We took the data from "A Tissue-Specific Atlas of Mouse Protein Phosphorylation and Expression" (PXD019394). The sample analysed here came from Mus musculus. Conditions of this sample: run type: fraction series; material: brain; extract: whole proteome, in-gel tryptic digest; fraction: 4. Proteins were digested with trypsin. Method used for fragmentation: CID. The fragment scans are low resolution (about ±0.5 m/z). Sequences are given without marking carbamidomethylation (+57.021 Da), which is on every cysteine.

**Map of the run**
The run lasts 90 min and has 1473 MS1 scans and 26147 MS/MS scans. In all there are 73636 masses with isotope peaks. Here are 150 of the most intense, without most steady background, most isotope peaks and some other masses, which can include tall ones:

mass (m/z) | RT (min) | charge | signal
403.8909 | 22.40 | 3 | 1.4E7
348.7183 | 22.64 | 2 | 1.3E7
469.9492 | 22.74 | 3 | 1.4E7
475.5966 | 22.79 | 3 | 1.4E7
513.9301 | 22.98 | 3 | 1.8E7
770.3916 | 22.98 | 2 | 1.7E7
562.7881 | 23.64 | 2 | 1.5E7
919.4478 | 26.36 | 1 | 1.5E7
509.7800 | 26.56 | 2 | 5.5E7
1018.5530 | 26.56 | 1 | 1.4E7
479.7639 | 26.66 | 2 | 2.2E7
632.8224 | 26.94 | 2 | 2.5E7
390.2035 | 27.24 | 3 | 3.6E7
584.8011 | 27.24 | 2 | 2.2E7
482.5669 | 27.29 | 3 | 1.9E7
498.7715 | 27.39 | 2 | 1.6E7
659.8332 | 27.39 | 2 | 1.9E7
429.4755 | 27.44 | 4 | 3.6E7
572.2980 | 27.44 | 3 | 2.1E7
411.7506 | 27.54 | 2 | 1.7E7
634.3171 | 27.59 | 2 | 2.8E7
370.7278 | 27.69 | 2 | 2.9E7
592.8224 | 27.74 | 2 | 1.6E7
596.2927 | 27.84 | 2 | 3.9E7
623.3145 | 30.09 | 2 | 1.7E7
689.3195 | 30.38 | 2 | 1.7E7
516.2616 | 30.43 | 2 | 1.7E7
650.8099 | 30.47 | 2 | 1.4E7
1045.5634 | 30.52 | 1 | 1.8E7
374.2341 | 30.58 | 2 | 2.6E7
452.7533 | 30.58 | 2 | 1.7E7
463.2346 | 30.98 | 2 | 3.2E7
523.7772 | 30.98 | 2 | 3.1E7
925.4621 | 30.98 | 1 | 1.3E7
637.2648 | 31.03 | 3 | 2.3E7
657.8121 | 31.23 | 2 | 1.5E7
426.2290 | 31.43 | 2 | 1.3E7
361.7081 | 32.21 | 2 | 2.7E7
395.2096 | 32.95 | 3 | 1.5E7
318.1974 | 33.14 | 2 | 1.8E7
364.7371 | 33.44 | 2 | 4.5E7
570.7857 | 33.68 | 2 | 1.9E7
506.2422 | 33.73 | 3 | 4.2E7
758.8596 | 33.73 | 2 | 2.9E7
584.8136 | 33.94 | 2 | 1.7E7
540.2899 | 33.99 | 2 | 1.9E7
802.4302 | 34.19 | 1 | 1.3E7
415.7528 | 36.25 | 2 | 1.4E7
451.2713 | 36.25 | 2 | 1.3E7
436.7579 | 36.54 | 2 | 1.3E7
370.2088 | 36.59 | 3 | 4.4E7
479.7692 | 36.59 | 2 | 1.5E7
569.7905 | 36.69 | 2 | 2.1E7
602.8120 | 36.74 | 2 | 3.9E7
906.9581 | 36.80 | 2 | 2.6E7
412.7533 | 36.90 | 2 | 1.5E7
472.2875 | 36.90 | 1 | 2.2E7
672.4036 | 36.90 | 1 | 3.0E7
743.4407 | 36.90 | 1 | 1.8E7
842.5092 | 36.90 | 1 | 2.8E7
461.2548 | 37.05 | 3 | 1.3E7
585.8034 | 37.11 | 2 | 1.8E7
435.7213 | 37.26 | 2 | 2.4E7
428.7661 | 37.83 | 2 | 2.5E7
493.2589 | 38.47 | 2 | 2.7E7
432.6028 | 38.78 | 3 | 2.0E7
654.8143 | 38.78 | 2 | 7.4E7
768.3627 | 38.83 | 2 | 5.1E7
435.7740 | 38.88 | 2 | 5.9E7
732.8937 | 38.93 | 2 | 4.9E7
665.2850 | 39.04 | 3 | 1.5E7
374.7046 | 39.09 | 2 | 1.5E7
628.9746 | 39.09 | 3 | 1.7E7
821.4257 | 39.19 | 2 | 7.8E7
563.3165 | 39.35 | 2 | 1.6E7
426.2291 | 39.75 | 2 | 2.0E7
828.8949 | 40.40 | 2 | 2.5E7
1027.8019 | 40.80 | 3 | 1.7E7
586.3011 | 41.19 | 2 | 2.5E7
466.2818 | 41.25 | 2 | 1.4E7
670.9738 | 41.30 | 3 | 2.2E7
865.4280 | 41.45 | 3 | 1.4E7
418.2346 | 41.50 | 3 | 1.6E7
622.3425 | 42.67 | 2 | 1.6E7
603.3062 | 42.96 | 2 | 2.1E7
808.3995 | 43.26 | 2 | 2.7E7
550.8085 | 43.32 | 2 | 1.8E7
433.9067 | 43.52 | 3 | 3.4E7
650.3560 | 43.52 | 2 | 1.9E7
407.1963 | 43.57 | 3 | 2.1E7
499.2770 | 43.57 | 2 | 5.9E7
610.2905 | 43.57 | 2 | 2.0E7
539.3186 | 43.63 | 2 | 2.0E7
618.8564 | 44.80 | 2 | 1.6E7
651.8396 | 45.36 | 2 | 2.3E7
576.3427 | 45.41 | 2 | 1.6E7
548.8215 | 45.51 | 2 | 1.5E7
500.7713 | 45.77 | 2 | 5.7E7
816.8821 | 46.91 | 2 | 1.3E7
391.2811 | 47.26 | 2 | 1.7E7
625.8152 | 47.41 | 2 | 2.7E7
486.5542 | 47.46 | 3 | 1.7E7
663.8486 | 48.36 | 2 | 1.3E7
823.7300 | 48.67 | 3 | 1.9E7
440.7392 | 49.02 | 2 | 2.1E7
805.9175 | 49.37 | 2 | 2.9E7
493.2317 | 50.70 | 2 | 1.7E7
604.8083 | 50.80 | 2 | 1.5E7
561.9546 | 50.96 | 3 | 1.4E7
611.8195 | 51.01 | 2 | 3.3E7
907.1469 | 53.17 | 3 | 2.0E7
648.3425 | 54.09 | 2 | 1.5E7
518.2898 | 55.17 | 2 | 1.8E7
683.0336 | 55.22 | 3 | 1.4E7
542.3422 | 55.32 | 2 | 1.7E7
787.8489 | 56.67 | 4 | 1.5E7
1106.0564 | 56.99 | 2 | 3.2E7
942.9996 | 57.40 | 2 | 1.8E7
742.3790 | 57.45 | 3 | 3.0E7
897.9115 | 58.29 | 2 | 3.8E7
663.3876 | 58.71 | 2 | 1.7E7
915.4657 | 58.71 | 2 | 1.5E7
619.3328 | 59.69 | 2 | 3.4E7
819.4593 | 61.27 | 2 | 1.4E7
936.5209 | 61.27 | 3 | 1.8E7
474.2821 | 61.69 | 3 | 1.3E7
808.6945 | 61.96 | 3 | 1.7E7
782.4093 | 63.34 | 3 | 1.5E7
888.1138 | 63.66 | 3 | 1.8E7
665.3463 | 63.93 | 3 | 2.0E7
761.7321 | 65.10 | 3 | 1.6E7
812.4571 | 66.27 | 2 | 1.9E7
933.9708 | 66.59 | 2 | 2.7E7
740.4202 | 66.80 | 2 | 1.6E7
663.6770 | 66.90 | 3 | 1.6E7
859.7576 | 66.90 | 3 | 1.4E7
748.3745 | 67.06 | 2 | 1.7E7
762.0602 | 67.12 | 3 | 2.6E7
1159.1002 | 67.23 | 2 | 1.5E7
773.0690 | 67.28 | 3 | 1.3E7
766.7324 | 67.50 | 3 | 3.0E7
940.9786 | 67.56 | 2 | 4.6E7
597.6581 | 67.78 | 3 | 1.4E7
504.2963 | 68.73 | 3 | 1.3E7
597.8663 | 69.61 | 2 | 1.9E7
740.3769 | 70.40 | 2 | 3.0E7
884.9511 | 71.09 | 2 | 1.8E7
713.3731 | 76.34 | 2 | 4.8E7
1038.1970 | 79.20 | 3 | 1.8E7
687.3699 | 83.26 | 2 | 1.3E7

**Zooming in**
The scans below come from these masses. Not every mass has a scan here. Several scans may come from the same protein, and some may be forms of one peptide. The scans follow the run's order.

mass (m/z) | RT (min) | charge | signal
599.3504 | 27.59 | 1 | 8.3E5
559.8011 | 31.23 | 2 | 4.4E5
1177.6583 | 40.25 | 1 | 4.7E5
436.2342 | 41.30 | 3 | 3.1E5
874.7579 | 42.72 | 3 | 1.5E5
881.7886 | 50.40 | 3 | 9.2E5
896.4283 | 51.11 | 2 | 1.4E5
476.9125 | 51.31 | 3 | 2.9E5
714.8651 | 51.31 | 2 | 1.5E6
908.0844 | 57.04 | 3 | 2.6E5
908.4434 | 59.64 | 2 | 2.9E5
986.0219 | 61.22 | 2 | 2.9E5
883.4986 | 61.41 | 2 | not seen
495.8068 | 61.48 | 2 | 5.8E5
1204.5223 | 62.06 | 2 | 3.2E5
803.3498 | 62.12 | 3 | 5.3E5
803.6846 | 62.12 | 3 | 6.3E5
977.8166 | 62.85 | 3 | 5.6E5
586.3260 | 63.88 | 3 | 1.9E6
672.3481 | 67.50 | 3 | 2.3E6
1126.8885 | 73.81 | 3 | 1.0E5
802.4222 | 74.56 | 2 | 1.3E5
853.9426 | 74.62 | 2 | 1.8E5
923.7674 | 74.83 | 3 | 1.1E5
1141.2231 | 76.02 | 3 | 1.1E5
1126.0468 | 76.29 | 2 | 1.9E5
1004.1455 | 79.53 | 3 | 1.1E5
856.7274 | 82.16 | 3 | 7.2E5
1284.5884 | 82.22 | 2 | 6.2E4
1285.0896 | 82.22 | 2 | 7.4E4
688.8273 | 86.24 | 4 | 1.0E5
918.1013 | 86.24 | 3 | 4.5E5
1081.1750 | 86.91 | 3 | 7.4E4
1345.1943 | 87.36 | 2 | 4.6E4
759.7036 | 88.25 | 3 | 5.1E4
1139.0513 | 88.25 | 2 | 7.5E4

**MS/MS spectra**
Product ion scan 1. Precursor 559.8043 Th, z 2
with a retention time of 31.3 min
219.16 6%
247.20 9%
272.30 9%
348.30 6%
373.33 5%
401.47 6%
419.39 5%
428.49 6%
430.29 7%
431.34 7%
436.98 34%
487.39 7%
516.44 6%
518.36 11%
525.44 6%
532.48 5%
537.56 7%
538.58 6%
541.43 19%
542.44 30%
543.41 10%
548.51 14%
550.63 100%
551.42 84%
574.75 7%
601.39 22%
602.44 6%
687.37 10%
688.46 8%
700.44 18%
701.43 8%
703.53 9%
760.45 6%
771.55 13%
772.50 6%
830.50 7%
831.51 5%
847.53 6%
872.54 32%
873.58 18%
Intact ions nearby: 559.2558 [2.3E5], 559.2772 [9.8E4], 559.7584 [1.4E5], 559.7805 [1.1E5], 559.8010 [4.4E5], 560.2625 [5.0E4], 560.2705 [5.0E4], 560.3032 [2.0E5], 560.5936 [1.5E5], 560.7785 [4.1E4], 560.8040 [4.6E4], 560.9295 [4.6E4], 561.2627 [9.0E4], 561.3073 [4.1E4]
Annotated peaks:
y2 272.30
y3 373.33
y4 487.39
y5 601.39
y6 700.44
y7 771.55
y8 872.54
y8(2+) 436.98
b2 247.20
b3 348.30
b4 419.39
b5 518.36
b8 847.53
b8-NH3 830.50
a2 219.16
precursor-H2O(2+) 550.63
y5 isotope 602.44
y6 isotope 701.43
y7 isotope 772.50
y8 isotope 873.58
Peptide call: FVTAVNNTPR [0.99]

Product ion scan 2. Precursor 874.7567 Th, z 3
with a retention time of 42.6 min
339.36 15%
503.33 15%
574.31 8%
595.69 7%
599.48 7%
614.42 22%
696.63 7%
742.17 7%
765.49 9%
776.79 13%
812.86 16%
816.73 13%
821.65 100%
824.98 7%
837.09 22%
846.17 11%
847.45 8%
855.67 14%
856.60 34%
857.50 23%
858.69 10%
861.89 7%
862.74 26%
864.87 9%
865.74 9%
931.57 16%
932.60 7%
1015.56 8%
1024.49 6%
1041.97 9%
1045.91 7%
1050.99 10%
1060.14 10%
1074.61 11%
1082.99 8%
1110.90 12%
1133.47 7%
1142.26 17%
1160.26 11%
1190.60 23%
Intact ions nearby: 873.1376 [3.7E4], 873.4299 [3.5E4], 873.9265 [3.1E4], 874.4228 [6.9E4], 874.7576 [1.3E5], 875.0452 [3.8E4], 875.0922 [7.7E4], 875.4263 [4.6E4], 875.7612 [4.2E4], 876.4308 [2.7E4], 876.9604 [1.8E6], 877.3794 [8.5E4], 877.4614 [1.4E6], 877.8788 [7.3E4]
Annotated peaks:
y4 503.33
y5 574.31
y7 816.73
y8 931.57
y13(2+) 765.49
y19(2+) 1041.97
b16(2+) 846.17
b19(2+) 1024.49
b20(2+) 1060.14
b21(2+) 1110.90
b22(2+) 1160.26
b11-H2O 1074.61
b16-H2O(2+) 837.09
b19-H2O(2+) 1015.56
b20-H2O(2+) 1050.99
a6 599.48
y8 isotope 932.60
Peptide call: EPLAESAAHSVNQDQLDNQATVQR with an M+1 precursor [0.60]; EPLAESAAHSVN[Deamidated]QDQLDNQATVQR [0.15]
Either deamidation, or the instrument picked a heavier isotope.

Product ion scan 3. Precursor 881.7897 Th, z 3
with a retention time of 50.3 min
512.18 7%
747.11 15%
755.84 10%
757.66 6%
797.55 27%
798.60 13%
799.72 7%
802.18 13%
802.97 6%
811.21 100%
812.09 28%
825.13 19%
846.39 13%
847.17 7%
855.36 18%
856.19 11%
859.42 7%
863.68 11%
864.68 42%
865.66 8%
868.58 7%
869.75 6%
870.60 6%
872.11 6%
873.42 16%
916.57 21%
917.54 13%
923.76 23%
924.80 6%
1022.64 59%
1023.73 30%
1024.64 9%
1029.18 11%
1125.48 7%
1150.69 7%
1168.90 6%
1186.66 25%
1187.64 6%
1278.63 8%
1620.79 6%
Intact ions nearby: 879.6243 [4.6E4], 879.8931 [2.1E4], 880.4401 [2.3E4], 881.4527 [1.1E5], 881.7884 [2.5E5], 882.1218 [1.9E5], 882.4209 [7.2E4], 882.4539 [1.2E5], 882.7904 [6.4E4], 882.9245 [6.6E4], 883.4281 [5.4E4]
Annotated peaks:
y7 797.55
y9 1022.64
y10 1150.69
y11 1278.63
y21(3+) 825.13
b13(2+) 747.11
b14 1620.79
b14(2+) 811.21
b15(2+) 859.42
b16(2+) 923.76
b14-H2O(2+) 802.18
y7 isotope 798.60
y9 isotope 1023.73
Peptide call: LGHSPPHVQFTYQQPQPLSVEPR with an M+1 precursor [0.80]

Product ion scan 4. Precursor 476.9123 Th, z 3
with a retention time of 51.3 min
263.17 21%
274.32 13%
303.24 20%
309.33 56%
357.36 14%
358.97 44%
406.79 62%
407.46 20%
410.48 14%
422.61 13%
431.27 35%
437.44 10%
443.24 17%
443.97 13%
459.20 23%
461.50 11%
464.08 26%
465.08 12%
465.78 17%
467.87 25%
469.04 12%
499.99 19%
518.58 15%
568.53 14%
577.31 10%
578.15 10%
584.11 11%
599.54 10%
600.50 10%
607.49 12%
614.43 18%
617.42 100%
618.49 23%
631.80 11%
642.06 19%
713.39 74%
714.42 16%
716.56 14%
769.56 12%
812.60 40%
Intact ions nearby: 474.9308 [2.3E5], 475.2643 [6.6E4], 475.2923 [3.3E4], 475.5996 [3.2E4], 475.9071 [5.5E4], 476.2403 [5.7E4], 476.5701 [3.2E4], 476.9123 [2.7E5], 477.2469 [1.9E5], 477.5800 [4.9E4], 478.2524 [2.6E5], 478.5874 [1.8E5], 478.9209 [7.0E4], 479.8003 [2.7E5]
Annotated peaks:
y2 303.24
y3 431.27
y4 617.42
y4(2+) 309.33
y5 716.56
y5(2+) 358.97
b5 614.43
b6 713.39
b6(2+) 357.36
b7 812.60
b7(2+) 406.79
b8(2+) 499.99
y4 isotope 618.49
b6 isotope 714.42
Peptide call: NQELEVVWQQR [0.98]

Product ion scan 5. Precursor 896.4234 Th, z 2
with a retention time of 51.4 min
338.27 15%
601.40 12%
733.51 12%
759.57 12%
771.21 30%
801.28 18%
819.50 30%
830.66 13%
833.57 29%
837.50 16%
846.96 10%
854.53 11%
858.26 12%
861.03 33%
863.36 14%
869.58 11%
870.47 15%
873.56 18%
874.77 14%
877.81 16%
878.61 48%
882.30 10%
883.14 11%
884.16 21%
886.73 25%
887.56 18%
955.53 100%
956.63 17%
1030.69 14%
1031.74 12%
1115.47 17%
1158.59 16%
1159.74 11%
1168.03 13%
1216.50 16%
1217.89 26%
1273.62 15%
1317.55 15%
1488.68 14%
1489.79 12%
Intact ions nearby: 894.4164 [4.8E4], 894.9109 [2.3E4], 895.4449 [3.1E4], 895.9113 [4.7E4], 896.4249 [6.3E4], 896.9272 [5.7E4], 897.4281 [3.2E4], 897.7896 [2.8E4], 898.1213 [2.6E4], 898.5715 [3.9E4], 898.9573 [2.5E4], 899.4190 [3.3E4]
Annotated peaks:
y5 601.40
y7 858.26
y8 955.53
y9 1115.47
y10 1216.50
y11 1317.55
b7 837.50
b13 1488.68
b7-H2O 819.50
y8 isotope 956.63
b13 isotope 1489.79
Peptide call: FITITTCPPCPEAER [0.99]

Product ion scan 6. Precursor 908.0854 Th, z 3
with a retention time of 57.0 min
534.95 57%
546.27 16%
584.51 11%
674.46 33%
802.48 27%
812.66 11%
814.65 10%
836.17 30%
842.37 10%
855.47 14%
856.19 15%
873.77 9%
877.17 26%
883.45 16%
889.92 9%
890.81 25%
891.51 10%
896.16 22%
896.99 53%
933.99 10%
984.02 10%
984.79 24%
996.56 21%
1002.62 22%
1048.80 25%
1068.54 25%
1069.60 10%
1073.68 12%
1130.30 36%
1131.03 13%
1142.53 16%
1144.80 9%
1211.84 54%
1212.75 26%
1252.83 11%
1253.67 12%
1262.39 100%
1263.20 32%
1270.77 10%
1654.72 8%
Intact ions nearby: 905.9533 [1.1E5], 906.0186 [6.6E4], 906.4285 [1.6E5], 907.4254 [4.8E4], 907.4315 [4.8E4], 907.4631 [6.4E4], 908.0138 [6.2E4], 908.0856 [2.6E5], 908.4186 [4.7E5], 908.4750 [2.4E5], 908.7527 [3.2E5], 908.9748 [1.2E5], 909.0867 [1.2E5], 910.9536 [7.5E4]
Annotated peaks:
y6 842.37
y8 1068.54
y8(2+) 534.95
y9(2+) 584.51
y13(2+) 812.66
y14(2+) 877.17
y16(2+) 984.02
y17(2+) 1048.80
y18(2+) 1130.30
y19(2+) 1211.84
y20(2+) 1262.39
b14 1654.72
b17-H2O(2+) 996.56
y8 isotope 1069.60
Peptide call: AQTYYETLEQNDVVPEENWHTR [0.90]

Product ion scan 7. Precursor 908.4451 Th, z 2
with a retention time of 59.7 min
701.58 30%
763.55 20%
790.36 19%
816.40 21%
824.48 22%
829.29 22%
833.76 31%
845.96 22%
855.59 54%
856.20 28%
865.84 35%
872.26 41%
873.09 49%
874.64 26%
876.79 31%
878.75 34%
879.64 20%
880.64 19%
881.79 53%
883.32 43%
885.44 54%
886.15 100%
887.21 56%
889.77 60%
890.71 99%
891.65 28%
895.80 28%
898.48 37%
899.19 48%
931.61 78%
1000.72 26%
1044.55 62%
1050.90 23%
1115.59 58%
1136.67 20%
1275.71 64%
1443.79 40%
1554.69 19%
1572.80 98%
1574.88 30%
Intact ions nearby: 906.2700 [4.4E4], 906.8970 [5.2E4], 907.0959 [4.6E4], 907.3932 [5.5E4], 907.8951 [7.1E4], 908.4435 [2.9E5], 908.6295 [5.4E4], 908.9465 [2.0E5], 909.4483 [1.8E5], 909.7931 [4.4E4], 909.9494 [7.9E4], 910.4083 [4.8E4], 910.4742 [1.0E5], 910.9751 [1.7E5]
Annotated peaks:
y8 816.40
y9 931.61
y10 1044.55
y12 1275.71
y15 1574.88
b8 885.44
b9 1000.72
b14 1443.79
b15 1572.80
b15-H2O 1554.69
y7 or b6 701.58
y11 or b10 1115.59
precursor-H2O(2+) 899.19
Peptide call: IQDALCALDDSGALEPK [0.99]

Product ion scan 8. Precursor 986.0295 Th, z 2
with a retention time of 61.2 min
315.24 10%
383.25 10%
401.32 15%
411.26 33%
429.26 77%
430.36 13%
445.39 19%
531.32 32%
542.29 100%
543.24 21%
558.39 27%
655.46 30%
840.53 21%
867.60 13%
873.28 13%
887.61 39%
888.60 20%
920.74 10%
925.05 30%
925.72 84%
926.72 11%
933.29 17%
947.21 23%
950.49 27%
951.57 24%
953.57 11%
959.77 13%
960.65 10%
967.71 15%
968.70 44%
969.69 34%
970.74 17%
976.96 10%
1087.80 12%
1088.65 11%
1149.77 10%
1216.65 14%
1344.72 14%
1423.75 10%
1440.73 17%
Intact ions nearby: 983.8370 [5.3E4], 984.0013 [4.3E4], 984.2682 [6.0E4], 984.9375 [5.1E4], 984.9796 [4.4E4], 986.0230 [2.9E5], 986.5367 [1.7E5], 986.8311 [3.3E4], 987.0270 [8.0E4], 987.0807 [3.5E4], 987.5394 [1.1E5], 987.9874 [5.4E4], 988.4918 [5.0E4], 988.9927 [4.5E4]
Annotated peaks:
y5 531.32
y9 887.61
y11 1087.80
y12 1216.65
y13 1344.72
b14 1440.73
b9-H2O 953.57
b14-NH3 1423.75
precursor-H2O(2+) 976.96
y9 isotope 888.60
Peptide call: LNTGQIQESIGEAVN[Deamidated]GIVK [0.70]

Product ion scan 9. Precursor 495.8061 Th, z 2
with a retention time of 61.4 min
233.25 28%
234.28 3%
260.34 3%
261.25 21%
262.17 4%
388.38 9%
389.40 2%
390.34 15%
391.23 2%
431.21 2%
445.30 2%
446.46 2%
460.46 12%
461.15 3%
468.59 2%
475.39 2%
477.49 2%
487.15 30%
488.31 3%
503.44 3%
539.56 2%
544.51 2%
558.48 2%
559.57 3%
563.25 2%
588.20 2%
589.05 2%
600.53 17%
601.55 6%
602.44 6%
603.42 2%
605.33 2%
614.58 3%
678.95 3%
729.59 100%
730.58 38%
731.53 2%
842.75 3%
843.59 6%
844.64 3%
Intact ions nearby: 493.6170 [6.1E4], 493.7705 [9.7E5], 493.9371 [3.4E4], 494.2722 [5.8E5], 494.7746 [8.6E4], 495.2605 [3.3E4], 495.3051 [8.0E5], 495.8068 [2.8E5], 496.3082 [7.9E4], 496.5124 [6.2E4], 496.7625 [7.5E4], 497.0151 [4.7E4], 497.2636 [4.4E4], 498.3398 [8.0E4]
Annotated peaks:
y2 260.34
y3 388.38
y6 730.58
y7 843.59
b2 261.25
b3 390.34
b7 844.64
a2 233.25
precursor-H2O(2+) 487.15
y3 isotope 389.40
b3 isotope 391.23
Peptide call: FLEGRKIK [0.99]

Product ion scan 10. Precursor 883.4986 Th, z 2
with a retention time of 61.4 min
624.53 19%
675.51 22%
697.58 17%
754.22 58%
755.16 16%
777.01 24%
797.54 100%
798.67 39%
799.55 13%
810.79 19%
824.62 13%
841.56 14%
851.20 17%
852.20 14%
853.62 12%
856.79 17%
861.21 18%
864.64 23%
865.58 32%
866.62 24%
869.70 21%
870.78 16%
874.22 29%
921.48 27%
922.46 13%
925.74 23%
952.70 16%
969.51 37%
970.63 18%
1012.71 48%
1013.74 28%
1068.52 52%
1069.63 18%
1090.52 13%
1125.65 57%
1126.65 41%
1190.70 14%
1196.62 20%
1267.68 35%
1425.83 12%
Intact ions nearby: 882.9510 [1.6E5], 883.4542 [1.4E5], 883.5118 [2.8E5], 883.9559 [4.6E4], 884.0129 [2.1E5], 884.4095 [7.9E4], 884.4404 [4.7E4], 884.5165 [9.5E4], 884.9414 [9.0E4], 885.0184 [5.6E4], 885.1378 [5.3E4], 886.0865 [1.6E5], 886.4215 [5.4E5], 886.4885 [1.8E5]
Annotated peaks: no ion series assigned
Peptide call: no reliable match

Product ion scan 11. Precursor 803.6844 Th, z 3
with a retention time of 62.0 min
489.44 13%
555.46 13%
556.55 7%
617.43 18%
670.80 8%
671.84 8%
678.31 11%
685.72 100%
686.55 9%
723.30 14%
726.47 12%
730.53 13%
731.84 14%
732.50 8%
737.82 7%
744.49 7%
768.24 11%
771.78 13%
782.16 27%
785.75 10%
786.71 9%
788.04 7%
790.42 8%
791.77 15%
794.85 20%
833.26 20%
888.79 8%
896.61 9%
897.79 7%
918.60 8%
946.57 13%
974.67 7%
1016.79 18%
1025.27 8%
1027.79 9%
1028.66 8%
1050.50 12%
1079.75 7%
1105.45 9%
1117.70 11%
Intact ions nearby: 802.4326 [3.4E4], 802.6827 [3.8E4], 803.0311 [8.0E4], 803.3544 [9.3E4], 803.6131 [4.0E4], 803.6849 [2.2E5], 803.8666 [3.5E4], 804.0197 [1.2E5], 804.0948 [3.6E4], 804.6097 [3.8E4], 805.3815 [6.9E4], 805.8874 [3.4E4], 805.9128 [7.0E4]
Annotated peaks:
y4 489.44
y5 617.43
y6 730.53
y8 974.67
y12(2+) 731.84
y14(2+) 833.26
b7 744.49
b9 946.57
b16(2+) 896.61
b18(2+) 1025.27
b20(2+) 1117.70
b7-H2O 726.47
a9 918.60
Peptide call: ETVGDLEAMNEMNDELQENAR with an M+1 precursor [0.75]; ETVGDLEAMNEMN[Deamidated]DELQENAR [0.05]; ETVGDLEAMN[Deamidated]EMNDELQENAR [0.05]

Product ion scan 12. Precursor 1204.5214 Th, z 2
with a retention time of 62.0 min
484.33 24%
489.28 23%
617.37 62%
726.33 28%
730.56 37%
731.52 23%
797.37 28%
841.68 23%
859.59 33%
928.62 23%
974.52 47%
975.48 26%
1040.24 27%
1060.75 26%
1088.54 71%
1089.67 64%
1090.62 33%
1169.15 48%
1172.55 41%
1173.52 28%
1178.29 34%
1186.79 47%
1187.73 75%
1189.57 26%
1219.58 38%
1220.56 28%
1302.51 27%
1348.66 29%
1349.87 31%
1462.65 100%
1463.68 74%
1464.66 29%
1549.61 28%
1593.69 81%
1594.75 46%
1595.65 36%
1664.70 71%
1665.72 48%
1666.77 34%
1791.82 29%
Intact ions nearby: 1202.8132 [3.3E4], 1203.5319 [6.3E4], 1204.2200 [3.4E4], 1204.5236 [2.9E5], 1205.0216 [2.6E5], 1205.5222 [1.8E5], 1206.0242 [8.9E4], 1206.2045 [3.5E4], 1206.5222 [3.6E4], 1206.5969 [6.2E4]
Annotated peaks:
y4 489.28
y5 617.37
y6 730.56
y7 859.59
y8 974.52
y9 1088.54
y10 1219.58
y11 1348.66
y12 1462.65
y13 1593.69
y14 1664.70
y18(2+) 1040.24
b11 1189.57
b14 1549.61
b16 1791.82
b5-H2O 484.33
b7-H2O 726.33
b9-H2O 928.62
b11-NH3 1172.55
b12-H2O 1302.51
b8-H2O or y13(2+) 797.37
y8 isotope 975.48
b11-NH3 isotope 1173.52
y10 isotope 1220.56
y12 isotope 1463.68
y13 isotope 1594.75
y14 isotope 1665.72
Peptide call: ETVGDLEAMNEMNDELQENAR [0.99]

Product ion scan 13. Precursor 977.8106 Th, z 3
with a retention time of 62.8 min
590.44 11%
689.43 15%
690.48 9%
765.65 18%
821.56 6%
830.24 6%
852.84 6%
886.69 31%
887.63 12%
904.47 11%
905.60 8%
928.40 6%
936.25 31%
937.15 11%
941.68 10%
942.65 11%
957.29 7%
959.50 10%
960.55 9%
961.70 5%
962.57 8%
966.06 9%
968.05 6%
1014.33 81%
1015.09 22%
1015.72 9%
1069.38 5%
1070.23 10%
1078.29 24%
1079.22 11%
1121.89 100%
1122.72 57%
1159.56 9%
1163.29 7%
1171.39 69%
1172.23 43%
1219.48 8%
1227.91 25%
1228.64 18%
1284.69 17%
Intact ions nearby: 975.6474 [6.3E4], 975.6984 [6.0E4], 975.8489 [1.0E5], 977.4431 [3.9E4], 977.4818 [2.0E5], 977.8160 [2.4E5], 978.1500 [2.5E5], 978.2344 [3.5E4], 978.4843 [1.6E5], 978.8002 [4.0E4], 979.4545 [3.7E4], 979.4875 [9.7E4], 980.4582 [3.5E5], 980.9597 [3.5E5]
Annotated peaks:
y12(2+) 765.65
y15(2+) 936.25
y17(2+) 1014.33
y19(2+) 1121.89
y20(2+) 1171.39
y22(2+) 1284.69
b5 590.44
b6 689.43
b8 904.47
b11 1159.56
b6 isotope 690.48
b8 isotope 905.60
Peptide call: YAELLVSQGVVN[Deamidated]QPEYEEEISKYDK [0.50]; YAELLVSQGVVNQ[Deamidated]PEYEEEISKYDK [0.30]
The doubt is over which residue is modified.

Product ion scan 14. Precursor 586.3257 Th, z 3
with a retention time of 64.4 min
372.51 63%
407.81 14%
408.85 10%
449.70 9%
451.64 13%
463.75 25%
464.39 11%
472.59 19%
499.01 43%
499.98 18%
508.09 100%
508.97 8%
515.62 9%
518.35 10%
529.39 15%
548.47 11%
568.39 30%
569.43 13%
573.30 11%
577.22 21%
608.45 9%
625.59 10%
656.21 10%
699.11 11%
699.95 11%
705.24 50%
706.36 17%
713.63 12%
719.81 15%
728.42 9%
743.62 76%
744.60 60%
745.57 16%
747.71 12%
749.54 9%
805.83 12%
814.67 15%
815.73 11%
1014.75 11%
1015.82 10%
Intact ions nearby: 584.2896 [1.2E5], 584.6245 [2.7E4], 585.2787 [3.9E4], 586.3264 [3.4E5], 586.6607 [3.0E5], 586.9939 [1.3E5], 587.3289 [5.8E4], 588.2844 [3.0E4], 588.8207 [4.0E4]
Annotated peaks:
y7 743.62
y7(2+) 372.51
y8 814.67
y8(2+) 407.81
b5 608.45
b8(2+) 472.59
b9 1014.75
b9(2+) 508.09
y5-H2O 529.39
b9-H2O(2+) 499.01
Peptide call: IHFPLATYAPVISAEK [0.30]

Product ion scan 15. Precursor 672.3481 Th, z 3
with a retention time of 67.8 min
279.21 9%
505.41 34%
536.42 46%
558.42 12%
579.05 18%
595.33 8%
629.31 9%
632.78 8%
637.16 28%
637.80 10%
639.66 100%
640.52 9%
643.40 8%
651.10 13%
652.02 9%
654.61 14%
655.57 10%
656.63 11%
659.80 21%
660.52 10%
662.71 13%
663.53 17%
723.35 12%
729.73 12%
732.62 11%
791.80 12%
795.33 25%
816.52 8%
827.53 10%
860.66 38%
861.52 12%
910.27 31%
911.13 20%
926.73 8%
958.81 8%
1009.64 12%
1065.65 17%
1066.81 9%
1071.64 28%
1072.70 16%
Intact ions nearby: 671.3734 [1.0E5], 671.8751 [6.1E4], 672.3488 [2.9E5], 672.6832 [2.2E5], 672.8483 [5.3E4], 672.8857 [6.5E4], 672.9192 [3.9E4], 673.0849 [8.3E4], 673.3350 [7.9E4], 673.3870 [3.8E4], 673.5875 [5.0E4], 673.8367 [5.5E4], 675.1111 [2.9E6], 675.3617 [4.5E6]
Annotated peaks:
y5 595.33
y6 732.62
y9 1071.64
y9(2+) 536.42
y11(2+) 629.31
y13(2+) 729.73
y14(2+) 795.33
y15(2+) 860.66
y16(2+) 910.27
y17(2+) 958.81
y17(3+) 639.66
b5 558.42
a6 643.40
b8-H2O or y7-H2O 827.53
y9 isotope 1072.70
Peptide call: VPVMMLSSVPELHGYIDK [0.99]

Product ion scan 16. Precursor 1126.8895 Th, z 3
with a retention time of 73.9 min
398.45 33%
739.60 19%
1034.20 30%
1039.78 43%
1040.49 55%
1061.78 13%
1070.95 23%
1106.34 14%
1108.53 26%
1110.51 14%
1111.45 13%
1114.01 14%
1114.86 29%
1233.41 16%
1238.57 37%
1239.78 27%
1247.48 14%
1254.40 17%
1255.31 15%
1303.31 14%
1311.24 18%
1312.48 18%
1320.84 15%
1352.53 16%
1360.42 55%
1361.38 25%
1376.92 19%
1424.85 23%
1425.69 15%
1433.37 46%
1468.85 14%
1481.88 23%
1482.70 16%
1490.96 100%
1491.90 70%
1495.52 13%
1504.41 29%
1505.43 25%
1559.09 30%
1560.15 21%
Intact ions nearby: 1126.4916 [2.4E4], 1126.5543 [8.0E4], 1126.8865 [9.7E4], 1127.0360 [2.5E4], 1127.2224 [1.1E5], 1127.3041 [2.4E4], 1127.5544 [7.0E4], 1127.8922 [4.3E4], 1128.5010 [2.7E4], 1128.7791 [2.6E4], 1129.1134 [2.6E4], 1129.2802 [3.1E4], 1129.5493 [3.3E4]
Annotated peaks:
y4 398.45
y7 739.60
y13 1468.85
y28(2+) 1559.09
y28(3+) 1039.78
b24(2+) 1376.92
b25(2+) 1433.37
b26(2+) 1490.96
y19-H2O(2+) 1040.49
b23-H2O(2+) 1311.24
b13 or b26-H2O(2+) 1481.88
Peptide call: CTPPIEASQCHEAVLTDNFNQLLLLDPPGK with an M+1 precursor [0.35]

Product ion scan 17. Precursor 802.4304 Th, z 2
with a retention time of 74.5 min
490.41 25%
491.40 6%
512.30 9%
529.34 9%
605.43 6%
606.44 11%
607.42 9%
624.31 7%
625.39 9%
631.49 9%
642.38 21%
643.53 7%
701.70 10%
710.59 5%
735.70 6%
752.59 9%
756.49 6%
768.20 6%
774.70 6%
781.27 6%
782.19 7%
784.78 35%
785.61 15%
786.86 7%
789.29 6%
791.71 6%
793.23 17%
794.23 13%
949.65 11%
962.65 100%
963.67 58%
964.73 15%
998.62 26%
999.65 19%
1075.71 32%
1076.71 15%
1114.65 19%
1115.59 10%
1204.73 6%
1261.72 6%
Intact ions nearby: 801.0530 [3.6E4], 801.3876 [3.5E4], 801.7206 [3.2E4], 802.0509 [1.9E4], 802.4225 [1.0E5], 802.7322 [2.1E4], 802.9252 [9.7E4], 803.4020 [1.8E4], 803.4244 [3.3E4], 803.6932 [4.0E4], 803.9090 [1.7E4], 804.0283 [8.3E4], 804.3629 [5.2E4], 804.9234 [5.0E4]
Annotated peaks:
y4 490.41
y5 605.43
y6 752.59
y8 962.65
y9 1075.71
y10 1204.73
y12(2+) 710.59
b5 529.34
b6 642.38
b9 999.65
b10 1114.65
b11 1261.72
y12-H2O(2+) 701.70
b5-NH3 512.30
b6-H2O 624.31
b6-NH3 625.39
y4 isotope 491.40
b6 isotope 643.53
y8 isotope 963.67
y9 isotope 1076.71
b10 isotope 1115.59
Peptide call: PSTNELPLFDFPVK [0.90]

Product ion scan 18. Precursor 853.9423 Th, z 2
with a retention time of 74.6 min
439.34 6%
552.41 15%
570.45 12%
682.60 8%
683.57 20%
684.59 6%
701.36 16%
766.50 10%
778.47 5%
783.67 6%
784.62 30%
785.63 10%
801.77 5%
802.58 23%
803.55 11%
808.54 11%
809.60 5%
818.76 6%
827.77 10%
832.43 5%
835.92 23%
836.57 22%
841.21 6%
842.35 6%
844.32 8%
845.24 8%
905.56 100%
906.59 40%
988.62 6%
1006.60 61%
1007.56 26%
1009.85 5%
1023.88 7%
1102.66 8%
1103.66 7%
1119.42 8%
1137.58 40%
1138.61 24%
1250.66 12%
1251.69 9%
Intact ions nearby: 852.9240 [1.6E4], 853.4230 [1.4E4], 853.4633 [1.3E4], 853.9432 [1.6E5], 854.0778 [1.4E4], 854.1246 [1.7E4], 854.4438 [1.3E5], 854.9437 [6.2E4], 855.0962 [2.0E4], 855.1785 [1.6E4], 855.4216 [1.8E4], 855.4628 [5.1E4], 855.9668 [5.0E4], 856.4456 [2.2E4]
Annotated peaks:
y7 808.54
y8 905.56
y9 1006.60
y10 1137.58
y11 1250.66
y12(2+) 682.60
b5 570.45
b6 701.36
b7 802.58
y9-H2O 988.62
b4-H2O 439.34
b5-H2O 552.41
b6-H2O 683.57
precursor-H2O(2+) 845.24
b6-H2O isotope 684.59
b7 isotope 803.55
y7 isotope 809.60
y8 isotope 906.59
y9 isotope 1007.56
y10 isotope 1138.61
y11 isotope 1251.69
Peptide call: ETILLMTPGNFLSDR [0.90]

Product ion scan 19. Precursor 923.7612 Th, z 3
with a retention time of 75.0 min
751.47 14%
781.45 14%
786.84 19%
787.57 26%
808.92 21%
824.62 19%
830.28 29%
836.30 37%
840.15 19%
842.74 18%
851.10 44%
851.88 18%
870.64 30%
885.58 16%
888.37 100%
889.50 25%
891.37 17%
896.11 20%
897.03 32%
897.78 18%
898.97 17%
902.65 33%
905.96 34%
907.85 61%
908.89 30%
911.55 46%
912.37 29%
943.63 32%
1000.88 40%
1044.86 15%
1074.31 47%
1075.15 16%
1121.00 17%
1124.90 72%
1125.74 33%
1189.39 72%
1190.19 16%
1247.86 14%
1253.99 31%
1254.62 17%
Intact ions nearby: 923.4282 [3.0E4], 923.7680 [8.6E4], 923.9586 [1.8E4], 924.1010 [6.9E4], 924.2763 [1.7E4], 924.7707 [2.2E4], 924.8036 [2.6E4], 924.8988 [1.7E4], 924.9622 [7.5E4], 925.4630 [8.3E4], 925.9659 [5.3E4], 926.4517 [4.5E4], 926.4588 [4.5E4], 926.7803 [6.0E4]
Annotated peaks:
y13(2+) 751.47
y14(2+) 786.84
y16(2+) 907.85
y17(2+) 943.63
y18(2+) 1000.88
y20(2+) 1124.90
y21(2+) 1189.39
y22(2+) 1253.99
y23(3+) 885.58
b15(2+) 870.64
Peptide call: DFEETM[Oxidation]DALQ[Deamidated]ADIDQLEAEKAELK [0.60]; DFEETM[Oxidation]DALQADIDQ[Deamidated]LEAEKAELK [0.20]
The doubt is over which residue is modified.

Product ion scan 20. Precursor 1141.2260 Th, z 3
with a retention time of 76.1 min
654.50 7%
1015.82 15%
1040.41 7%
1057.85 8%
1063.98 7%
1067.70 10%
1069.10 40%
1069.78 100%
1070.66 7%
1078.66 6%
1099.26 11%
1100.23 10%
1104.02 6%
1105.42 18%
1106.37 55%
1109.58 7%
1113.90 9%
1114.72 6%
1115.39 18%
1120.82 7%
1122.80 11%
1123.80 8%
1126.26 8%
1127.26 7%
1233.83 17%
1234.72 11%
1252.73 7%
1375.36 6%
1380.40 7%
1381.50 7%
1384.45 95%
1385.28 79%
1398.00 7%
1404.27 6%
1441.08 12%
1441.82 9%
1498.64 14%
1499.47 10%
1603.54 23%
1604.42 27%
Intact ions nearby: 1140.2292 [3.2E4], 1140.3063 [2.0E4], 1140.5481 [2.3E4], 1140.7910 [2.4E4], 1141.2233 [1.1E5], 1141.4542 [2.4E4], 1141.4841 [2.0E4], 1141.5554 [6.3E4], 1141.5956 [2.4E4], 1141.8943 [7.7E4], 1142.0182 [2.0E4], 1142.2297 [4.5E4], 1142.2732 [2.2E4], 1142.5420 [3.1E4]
Annotated peaks:
y22(2+) 1233.83
y25(2+) 1384.45
y26(2+) 1441.08
y27(2+) 1498.64
y29(2+) 1603.54
y29(3+) 1069.10
b6 654.50
y25-H2O(2+) 1375.36
Peptide call: SQPIDIPGFPVCHLNSPGTTTEDSELPGWLR with an M+1 precursor [0.30]; SQPIDIPGFPVCHLN[Deamidated]SPGTTTEDSELPGWLR [0.20]
Either deamidation, or the instrument picked a heavier isotope.

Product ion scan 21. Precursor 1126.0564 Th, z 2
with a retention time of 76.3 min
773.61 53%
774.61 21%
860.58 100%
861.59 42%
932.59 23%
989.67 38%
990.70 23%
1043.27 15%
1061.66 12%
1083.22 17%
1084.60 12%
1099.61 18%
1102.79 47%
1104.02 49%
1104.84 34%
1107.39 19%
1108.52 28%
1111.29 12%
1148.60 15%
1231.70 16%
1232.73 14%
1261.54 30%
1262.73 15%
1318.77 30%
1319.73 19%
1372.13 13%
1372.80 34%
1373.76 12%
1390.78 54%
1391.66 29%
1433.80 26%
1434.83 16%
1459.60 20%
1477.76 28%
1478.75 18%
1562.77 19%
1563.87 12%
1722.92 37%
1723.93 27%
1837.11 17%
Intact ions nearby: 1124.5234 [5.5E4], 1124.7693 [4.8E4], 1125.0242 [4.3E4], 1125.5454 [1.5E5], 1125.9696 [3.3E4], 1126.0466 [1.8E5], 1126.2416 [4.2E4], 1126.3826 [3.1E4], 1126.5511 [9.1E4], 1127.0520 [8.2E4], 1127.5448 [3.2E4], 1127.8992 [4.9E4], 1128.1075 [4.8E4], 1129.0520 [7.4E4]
Annotated peaks:
y7 773.61
y8 860.58
y9 989.67
y10 1102.79
y11 1231.70
y12 1318.77
y13 1433.80
y14 1562.77
y15 1722.92
b8 932.59
b10 1148.60
b12 1390.78
b13 1477.76
b12-H2O 1372.80
y7 isotope 774.61
y8 isotope 861.59
y9 isotope 990.70
y11 isotope 1232.73
y12 isotope 1319.73
b12-H2O isotope 1373.76
b12 isotope 1391.66
y13 isotope 1434.83
b13 isotope 1478.75
y14 isotope 1563.87
y15 isotope 1723.93
Peptide call: GPLFLCEDSELESPLSELSK with an M+1 precursor [0.90]

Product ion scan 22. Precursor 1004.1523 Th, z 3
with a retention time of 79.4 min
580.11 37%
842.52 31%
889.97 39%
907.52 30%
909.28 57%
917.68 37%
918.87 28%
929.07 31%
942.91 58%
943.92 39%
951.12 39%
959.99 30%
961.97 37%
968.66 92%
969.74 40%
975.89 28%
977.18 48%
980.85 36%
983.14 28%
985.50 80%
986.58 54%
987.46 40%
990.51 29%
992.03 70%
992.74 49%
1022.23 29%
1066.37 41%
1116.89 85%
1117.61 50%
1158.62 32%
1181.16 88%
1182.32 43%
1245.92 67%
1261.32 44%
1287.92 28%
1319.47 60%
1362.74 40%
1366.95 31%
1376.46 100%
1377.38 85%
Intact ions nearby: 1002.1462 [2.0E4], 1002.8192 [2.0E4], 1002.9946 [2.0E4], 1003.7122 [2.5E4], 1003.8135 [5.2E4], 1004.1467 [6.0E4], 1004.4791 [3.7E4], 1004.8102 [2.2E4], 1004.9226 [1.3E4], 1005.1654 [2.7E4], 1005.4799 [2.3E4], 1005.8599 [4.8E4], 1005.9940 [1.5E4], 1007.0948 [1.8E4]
Annotated peaks:
y10 1158.62
y16(2+) 907.52
y17(2+) 942.91
y19(2+) 1066.37
y20(2+) 1116.89
y21(2+) 1181.16
y22(2+) 1245.92
y23(2+) 1319.47
y24(2+) 1376.46
b17(2+) 990.51
y8 or b24(3+) 917.68
Peptide call: EKDFEETMDALQADIDQLEAEKAELK with an M+1 precursor [0.90]

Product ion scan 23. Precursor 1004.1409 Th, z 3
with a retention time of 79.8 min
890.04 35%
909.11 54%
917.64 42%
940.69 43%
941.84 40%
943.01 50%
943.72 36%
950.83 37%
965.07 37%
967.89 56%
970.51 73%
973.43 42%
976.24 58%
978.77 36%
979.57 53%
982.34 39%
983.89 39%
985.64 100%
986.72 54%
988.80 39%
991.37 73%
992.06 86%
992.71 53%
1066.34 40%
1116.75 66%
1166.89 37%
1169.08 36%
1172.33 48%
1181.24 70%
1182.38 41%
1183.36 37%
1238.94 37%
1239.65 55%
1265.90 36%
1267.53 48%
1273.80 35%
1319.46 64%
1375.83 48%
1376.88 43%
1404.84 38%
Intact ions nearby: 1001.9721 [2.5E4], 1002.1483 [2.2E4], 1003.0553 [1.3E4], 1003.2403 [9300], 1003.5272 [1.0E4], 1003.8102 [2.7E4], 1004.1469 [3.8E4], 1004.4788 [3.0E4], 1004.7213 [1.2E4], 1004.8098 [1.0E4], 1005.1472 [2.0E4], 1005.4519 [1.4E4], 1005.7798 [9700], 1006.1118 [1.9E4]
Annotated peaks:
y11 1273.80
y17(2+) 943.01
y19(2+) 1066.34
y20(2+) 1116.75
y21(2+) 1181.24
y23(2+) 1319.46
b24(2+) 1375.83
Peptide call: EKDFEETMDALQADIDQLEAEKAELK with an M+1 precursor [0.45]; EKDFEETMDALQ[Deamidated]ADIDQLEAEKAELK [0.15]; EKDFEETMDALQADIDQ[Deamidated]LEAEKAELK [0.05]

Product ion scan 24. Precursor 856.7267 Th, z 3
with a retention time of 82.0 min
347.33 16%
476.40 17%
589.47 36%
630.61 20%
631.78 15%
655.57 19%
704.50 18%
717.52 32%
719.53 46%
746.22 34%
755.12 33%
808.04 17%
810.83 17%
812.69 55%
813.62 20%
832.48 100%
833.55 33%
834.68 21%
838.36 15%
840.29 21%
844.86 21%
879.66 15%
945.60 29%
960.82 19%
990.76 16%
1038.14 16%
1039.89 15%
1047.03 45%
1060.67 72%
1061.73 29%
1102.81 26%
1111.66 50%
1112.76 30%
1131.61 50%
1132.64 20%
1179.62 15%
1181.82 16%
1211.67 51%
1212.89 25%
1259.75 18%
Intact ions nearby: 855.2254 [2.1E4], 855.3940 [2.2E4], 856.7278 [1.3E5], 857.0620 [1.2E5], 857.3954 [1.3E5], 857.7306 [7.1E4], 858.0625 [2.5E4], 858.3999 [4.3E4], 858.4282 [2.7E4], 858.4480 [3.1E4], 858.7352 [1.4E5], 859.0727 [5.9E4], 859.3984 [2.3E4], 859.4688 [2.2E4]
Annotated peaks:
y3 347.33
y4 476.40
y5 589.47
y6 717.52
y7 832.48
y8 945.60
y9 1060.67
y10 1131.61
y11 1259.75
y11(2+) 630.61
y17(2+) 960.82
b11(2+) 655.57
b12(2+) 719.53
b13(2+) 755.12
b14(2+) 812.69
b17(2+) 990.76
b18(2+) 1047.03
b19(2+) 1111.66
b21(2+) 1211.67
b10-NH3 1179.62
b18-H2O(2+) 1038.14
b19-H2O(2+) 1102.81
y7 isotope 833.55
y9 isotope 1061.73
y10 isotope 1132.64
Peptide call: EKDFEETMDALQADIDQLEAEK [0.99]

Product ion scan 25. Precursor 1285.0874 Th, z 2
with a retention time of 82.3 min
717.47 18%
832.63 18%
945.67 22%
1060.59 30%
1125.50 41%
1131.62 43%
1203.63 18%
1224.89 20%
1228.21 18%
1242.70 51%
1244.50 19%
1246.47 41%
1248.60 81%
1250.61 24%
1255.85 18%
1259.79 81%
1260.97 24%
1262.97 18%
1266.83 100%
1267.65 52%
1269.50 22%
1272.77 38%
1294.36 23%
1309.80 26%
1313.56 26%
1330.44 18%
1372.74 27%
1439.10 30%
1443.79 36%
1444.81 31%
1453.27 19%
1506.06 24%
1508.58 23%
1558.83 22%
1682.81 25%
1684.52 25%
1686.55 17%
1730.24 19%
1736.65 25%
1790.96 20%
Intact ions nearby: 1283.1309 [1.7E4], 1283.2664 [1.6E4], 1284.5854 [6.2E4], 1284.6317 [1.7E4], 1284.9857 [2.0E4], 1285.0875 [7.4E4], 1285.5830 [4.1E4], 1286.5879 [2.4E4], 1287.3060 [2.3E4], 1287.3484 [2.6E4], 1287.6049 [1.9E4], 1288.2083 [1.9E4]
Annotated peaks:
y6 717.47
y7 832.63
y8 945.67
y9 1060.59
y10 1131.62
y11 1259.79
y12 1372.74
y13 1443.79
y14 1558.83
y16 1790.96
b9 1125.50
b13 1508.58
y11 isotope 1260.97
y13 isotope 1444.81
Peptide call: EKDFEETMDALQADIDQLEAEK with an M+1 precursor [0.90]

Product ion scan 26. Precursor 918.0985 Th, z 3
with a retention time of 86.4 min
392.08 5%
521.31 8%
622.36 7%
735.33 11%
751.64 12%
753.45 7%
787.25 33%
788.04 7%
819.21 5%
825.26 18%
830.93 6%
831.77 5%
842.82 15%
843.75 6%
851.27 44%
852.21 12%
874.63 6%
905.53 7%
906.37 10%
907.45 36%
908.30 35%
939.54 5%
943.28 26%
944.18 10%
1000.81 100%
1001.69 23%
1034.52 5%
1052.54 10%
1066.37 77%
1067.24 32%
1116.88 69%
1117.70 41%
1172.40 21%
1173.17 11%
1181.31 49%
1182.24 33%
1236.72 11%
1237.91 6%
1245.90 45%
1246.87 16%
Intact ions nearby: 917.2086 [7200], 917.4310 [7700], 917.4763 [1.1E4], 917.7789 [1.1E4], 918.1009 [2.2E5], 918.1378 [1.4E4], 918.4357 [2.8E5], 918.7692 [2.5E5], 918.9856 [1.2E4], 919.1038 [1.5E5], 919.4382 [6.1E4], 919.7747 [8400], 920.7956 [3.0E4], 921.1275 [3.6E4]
Annotated peaks:
y13(2+) 751.64
y14(2+) 787.25
y15(2+) 851.27
y16(2+) 907.45
y17(2+) 943.28
y18(2+) 1000.81
y19(2+) 1066.37
y20(2+) 1116.88
y21(2+) 1181.31
y22(2+) 1245.90
y22(3+) 830.93
b3 392.08
b4 521.31
b5 622.36
b6 753.45
b8 939.54
b9 1052.54
y22-H2O(2+) 1236.72
b6-H2O 735.33
b9-H2O 1034.52
y21-H2O(2+) or y21-NH3(2+) 1172.40
Peptide call: DFEETMDALQADIDQLEAEKAELK [0.99]

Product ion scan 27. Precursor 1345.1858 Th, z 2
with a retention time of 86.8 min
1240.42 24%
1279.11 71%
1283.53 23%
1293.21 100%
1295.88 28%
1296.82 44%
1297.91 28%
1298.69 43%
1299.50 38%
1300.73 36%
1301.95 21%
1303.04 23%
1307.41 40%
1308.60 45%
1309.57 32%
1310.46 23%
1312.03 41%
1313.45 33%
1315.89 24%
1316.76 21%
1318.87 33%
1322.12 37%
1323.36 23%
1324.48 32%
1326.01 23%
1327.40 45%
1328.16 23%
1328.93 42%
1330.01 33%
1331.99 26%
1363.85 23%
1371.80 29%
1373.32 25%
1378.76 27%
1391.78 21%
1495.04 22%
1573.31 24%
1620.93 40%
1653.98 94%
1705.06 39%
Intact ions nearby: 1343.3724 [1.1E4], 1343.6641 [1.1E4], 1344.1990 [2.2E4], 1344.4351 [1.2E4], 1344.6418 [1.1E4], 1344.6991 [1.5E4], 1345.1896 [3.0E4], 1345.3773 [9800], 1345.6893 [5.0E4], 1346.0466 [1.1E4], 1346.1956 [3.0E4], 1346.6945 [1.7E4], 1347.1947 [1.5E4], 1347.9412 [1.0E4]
Annotated peaks: no ion series assigned
Peptide call: unknown

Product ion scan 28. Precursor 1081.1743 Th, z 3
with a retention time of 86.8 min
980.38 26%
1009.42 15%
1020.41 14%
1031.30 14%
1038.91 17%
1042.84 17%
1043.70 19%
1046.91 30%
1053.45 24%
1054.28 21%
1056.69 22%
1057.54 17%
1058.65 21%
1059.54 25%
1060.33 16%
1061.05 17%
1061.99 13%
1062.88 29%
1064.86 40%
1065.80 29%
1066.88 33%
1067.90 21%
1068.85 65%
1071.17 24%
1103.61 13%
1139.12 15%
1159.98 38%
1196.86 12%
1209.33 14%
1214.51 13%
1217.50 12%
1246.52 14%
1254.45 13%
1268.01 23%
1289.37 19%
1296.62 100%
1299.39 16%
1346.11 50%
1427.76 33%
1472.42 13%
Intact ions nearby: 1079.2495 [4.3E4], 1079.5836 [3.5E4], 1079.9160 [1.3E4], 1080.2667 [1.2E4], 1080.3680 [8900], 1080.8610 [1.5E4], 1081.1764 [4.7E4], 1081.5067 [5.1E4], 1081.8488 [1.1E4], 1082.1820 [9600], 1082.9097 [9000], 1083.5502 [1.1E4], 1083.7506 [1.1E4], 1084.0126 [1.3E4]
Annotated peaks:
y17(2+) 1046.91
y18(2+) 1103.61
y19(2+) 1159.98
y21(2+) 1268.01
y22(2+) 1296.62
y23(2+) 1346.11
y24(2+) 1427.76
b19(2+) 1058.65
Peptide call: VSSLYVGSELLNFEETVTM[Oxidation]HESDTFSFR with an M+1 precursor [0.90]

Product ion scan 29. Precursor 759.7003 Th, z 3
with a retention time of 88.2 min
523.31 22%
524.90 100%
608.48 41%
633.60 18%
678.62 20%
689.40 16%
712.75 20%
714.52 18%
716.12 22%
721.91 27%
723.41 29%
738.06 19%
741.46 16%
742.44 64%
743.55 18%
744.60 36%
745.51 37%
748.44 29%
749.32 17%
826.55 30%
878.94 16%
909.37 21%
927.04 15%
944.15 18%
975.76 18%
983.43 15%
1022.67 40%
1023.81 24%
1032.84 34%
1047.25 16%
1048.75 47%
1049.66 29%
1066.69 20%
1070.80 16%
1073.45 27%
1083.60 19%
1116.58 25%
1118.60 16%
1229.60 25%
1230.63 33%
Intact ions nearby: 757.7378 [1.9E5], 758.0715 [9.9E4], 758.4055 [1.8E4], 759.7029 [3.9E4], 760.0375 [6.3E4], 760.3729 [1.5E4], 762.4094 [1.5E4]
Annotated peaks:
y5 608.48
y9 1048.75
y9(2+) 524.90
y12(2+) 712.75
b4 523.31
b9 1116.58
b10 1229.60
b15(2+) 909.37
b17(2+) 1022.67
b8-H2O 983.43
b14-H2O(2+) or a7 826.55
y9 isotope 1049.66
Peptide call: YTEEPFSFDLPETLFNISK [0.90]

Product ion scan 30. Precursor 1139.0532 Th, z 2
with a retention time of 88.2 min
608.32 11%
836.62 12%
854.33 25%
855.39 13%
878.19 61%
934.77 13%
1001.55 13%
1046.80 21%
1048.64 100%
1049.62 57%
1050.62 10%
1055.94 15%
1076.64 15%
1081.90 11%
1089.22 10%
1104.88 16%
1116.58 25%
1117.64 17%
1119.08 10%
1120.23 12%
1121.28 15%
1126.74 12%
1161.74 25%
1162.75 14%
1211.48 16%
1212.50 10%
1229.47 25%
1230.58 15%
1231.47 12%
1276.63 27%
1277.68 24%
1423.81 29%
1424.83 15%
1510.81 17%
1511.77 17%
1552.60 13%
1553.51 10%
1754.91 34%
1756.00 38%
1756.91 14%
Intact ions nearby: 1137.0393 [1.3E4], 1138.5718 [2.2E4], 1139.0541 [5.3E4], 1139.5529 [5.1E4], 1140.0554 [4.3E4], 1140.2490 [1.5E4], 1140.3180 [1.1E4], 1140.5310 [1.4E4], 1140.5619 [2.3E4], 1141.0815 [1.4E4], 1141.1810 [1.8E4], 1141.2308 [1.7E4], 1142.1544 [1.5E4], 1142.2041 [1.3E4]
The same neutral mass as scan 29, in a different charge state and at about the same time. Shared peaks include scan 29's b9, b10, y5 and y9.
Annotated peaks:
y5 608.32
y9 1048.64
y10 1161.74
y11 1276.63
y12 1423.81
y13 1510.81
y15 1754.91
y15(2+) 878.19
b7 854.33
b8 1001.55
b9 1116.58
b10 1229.47
b10-H2O 1211.48
b7 isotope 855.39
y9 isotope 1049.62
b9 isotope 1117.64
y10 isotope 1162.75
b10-H2O isotope 1212.50
b10 isotope 1230.58
y11 isotope 1277.68
y12 isotope 1424.83
y13 isotope 1511.77
y15 isotope 1756.00
Peptide call: YTEEPFSFDLPETLFNISK [0.90]

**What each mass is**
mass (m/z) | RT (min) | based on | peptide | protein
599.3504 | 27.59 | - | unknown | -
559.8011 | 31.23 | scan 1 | FVTAVNNTPR | Dennd5a
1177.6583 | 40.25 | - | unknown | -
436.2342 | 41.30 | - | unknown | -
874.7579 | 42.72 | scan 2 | EPLAESAAHSVNQDQLDNQATVQR with an M+1 precursor (uncertain) | Mcf2l, if the peptide is right
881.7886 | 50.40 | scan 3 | LGHSPPHVQFTYQQPQPLSVEPR with an M+1 precursor (uncertain) | Plxnb2, if the peptide is right
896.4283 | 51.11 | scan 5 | FITITTCPPCPEAER | Snx19
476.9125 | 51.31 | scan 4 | NQELEVVWQQR | a variant or close relative of Dctn1
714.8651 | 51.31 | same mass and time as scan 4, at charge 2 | NQELEVVWQQR | a variant or close relative of Dctn1
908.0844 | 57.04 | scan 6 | AQTYYETLEQNDVVPEENWHTR | Dennd5a
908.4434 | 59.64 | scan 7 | IQDALCALDDSGALEPK | Snx19
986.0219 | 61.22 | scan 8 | LNTGQIQESIGEAVN[Deamidated]GIVK (uncertain) | Dennd5a, if the peptide is right
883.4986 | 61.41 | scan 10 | unknown | -
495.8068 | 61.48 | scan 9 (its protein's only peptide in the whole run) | FLEGRKIK | Syne1 (rests on one peptide)
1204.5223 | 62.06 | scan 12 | ETVGDLEAMNEMNDELQENAR | Dctn1
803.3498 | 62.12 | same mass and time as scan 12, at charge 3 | ETVGDLEAMNEMNDELQENAR | Dctn1
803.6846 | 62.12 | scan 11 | ETVGDLEAMNEMNDELQENAR with an M+1 precursor (modification uncertain) | Dctn1
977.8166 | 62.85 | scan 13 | YAELLVSQGVVN[Deamidated]QPEYEEEISKYDK (uncertain) | Ogdh, if the peptide is right
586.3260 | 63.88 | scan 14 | IHFPLATYAPVISAEK (only a guess) | Tuba1a (or a close relative), if the peptide is right
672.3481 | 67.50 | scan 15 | VPVMMLSSVPELHGYIDK | Mcf2l
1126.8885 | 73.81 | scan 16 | CTPPIEASQCHEAVLTDNFNQLLLLDPPGK with an M+1 precursor (only a guess) | Plxnb2, if the peptide is right
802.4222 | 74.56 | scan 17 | PSTNELPLFDFPVK | Dennd5a
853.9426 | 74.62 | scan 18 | ETILLMTPGNFLSDR | Snx19
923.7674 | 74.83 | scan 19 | DFEETM[Oxidation]DALQ[Deamidated]ADIDQLEAEKAELK (uncertain) | Dctn1, if the peptide is right
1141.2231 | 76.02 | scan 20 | SQPIDIPGFPVCHLNSPGTTTEDSELPGWLR with an M+1 precursor (only a guess) | Map3k5, if the peptide is right
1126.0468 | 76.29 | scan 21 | GPLFLCEDSELESPLSELSK with an M+1 precursor | Snx19
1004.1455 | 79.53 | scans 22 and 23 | EKDFEETMDALQADIDQLEAEKAELK with an M+1 precursor | Dctn1
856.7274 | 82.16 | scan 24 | EKDFEETMDALQADIDQLEAEK | Dctn1
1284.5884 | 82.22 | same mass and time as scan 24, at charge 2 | EKDFEETMDALQADIDQLEAEK | Dctn1
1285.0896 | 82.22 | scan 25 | EKDFEETMDALQADIDQLEAEK with an M+1 precursor | Dctn1
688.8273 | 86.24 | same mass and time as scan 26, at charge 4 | DFEETMDALQADIDQLEAEKAELK | Dctn1
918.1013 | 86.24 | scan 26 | DFEETMDALQADIDQLEAEKAELK | Dctn1
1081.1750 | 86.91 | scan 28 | VSSLYVGSELLNFEETVTM[Oxidation]HESDTFSFR with an M+1 precursor | Plxnb2
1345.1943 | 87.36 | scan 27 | unknown | -
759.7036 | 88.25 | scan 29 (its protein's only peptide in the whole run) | YTEEPFSFDLPETLFNISK | Ift122 (rests on one peptide)
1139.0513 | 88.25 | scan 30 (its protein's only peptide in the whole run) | YTEEPFSFDLPETLFNISK | Ift122 (rests on one peptide)

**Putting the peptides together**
- Scans 1, 6 and 17: 3 peptides of DENN domain-containing protein 5A (Dennd5a, Q6PAL8). These scans cover residues 274-287, 1173-1194 and 1201-1210 of its 1287 residues. Scan 8 may belong here too.
- Scans 4, 11, 12, 22, 24, 25 and 26: 5 peptides of Dynactin subunit 1 (Dctn1, O08788) or of its close relatives. Scans 19 and 23 may belong here too.
- Scans 5, 7, 18 and 21: 4 peptides of Sorting nexin-19 (Snx19, Q6P4T1). These scans cover residues 82-96 and 367-418 of its 997 residues.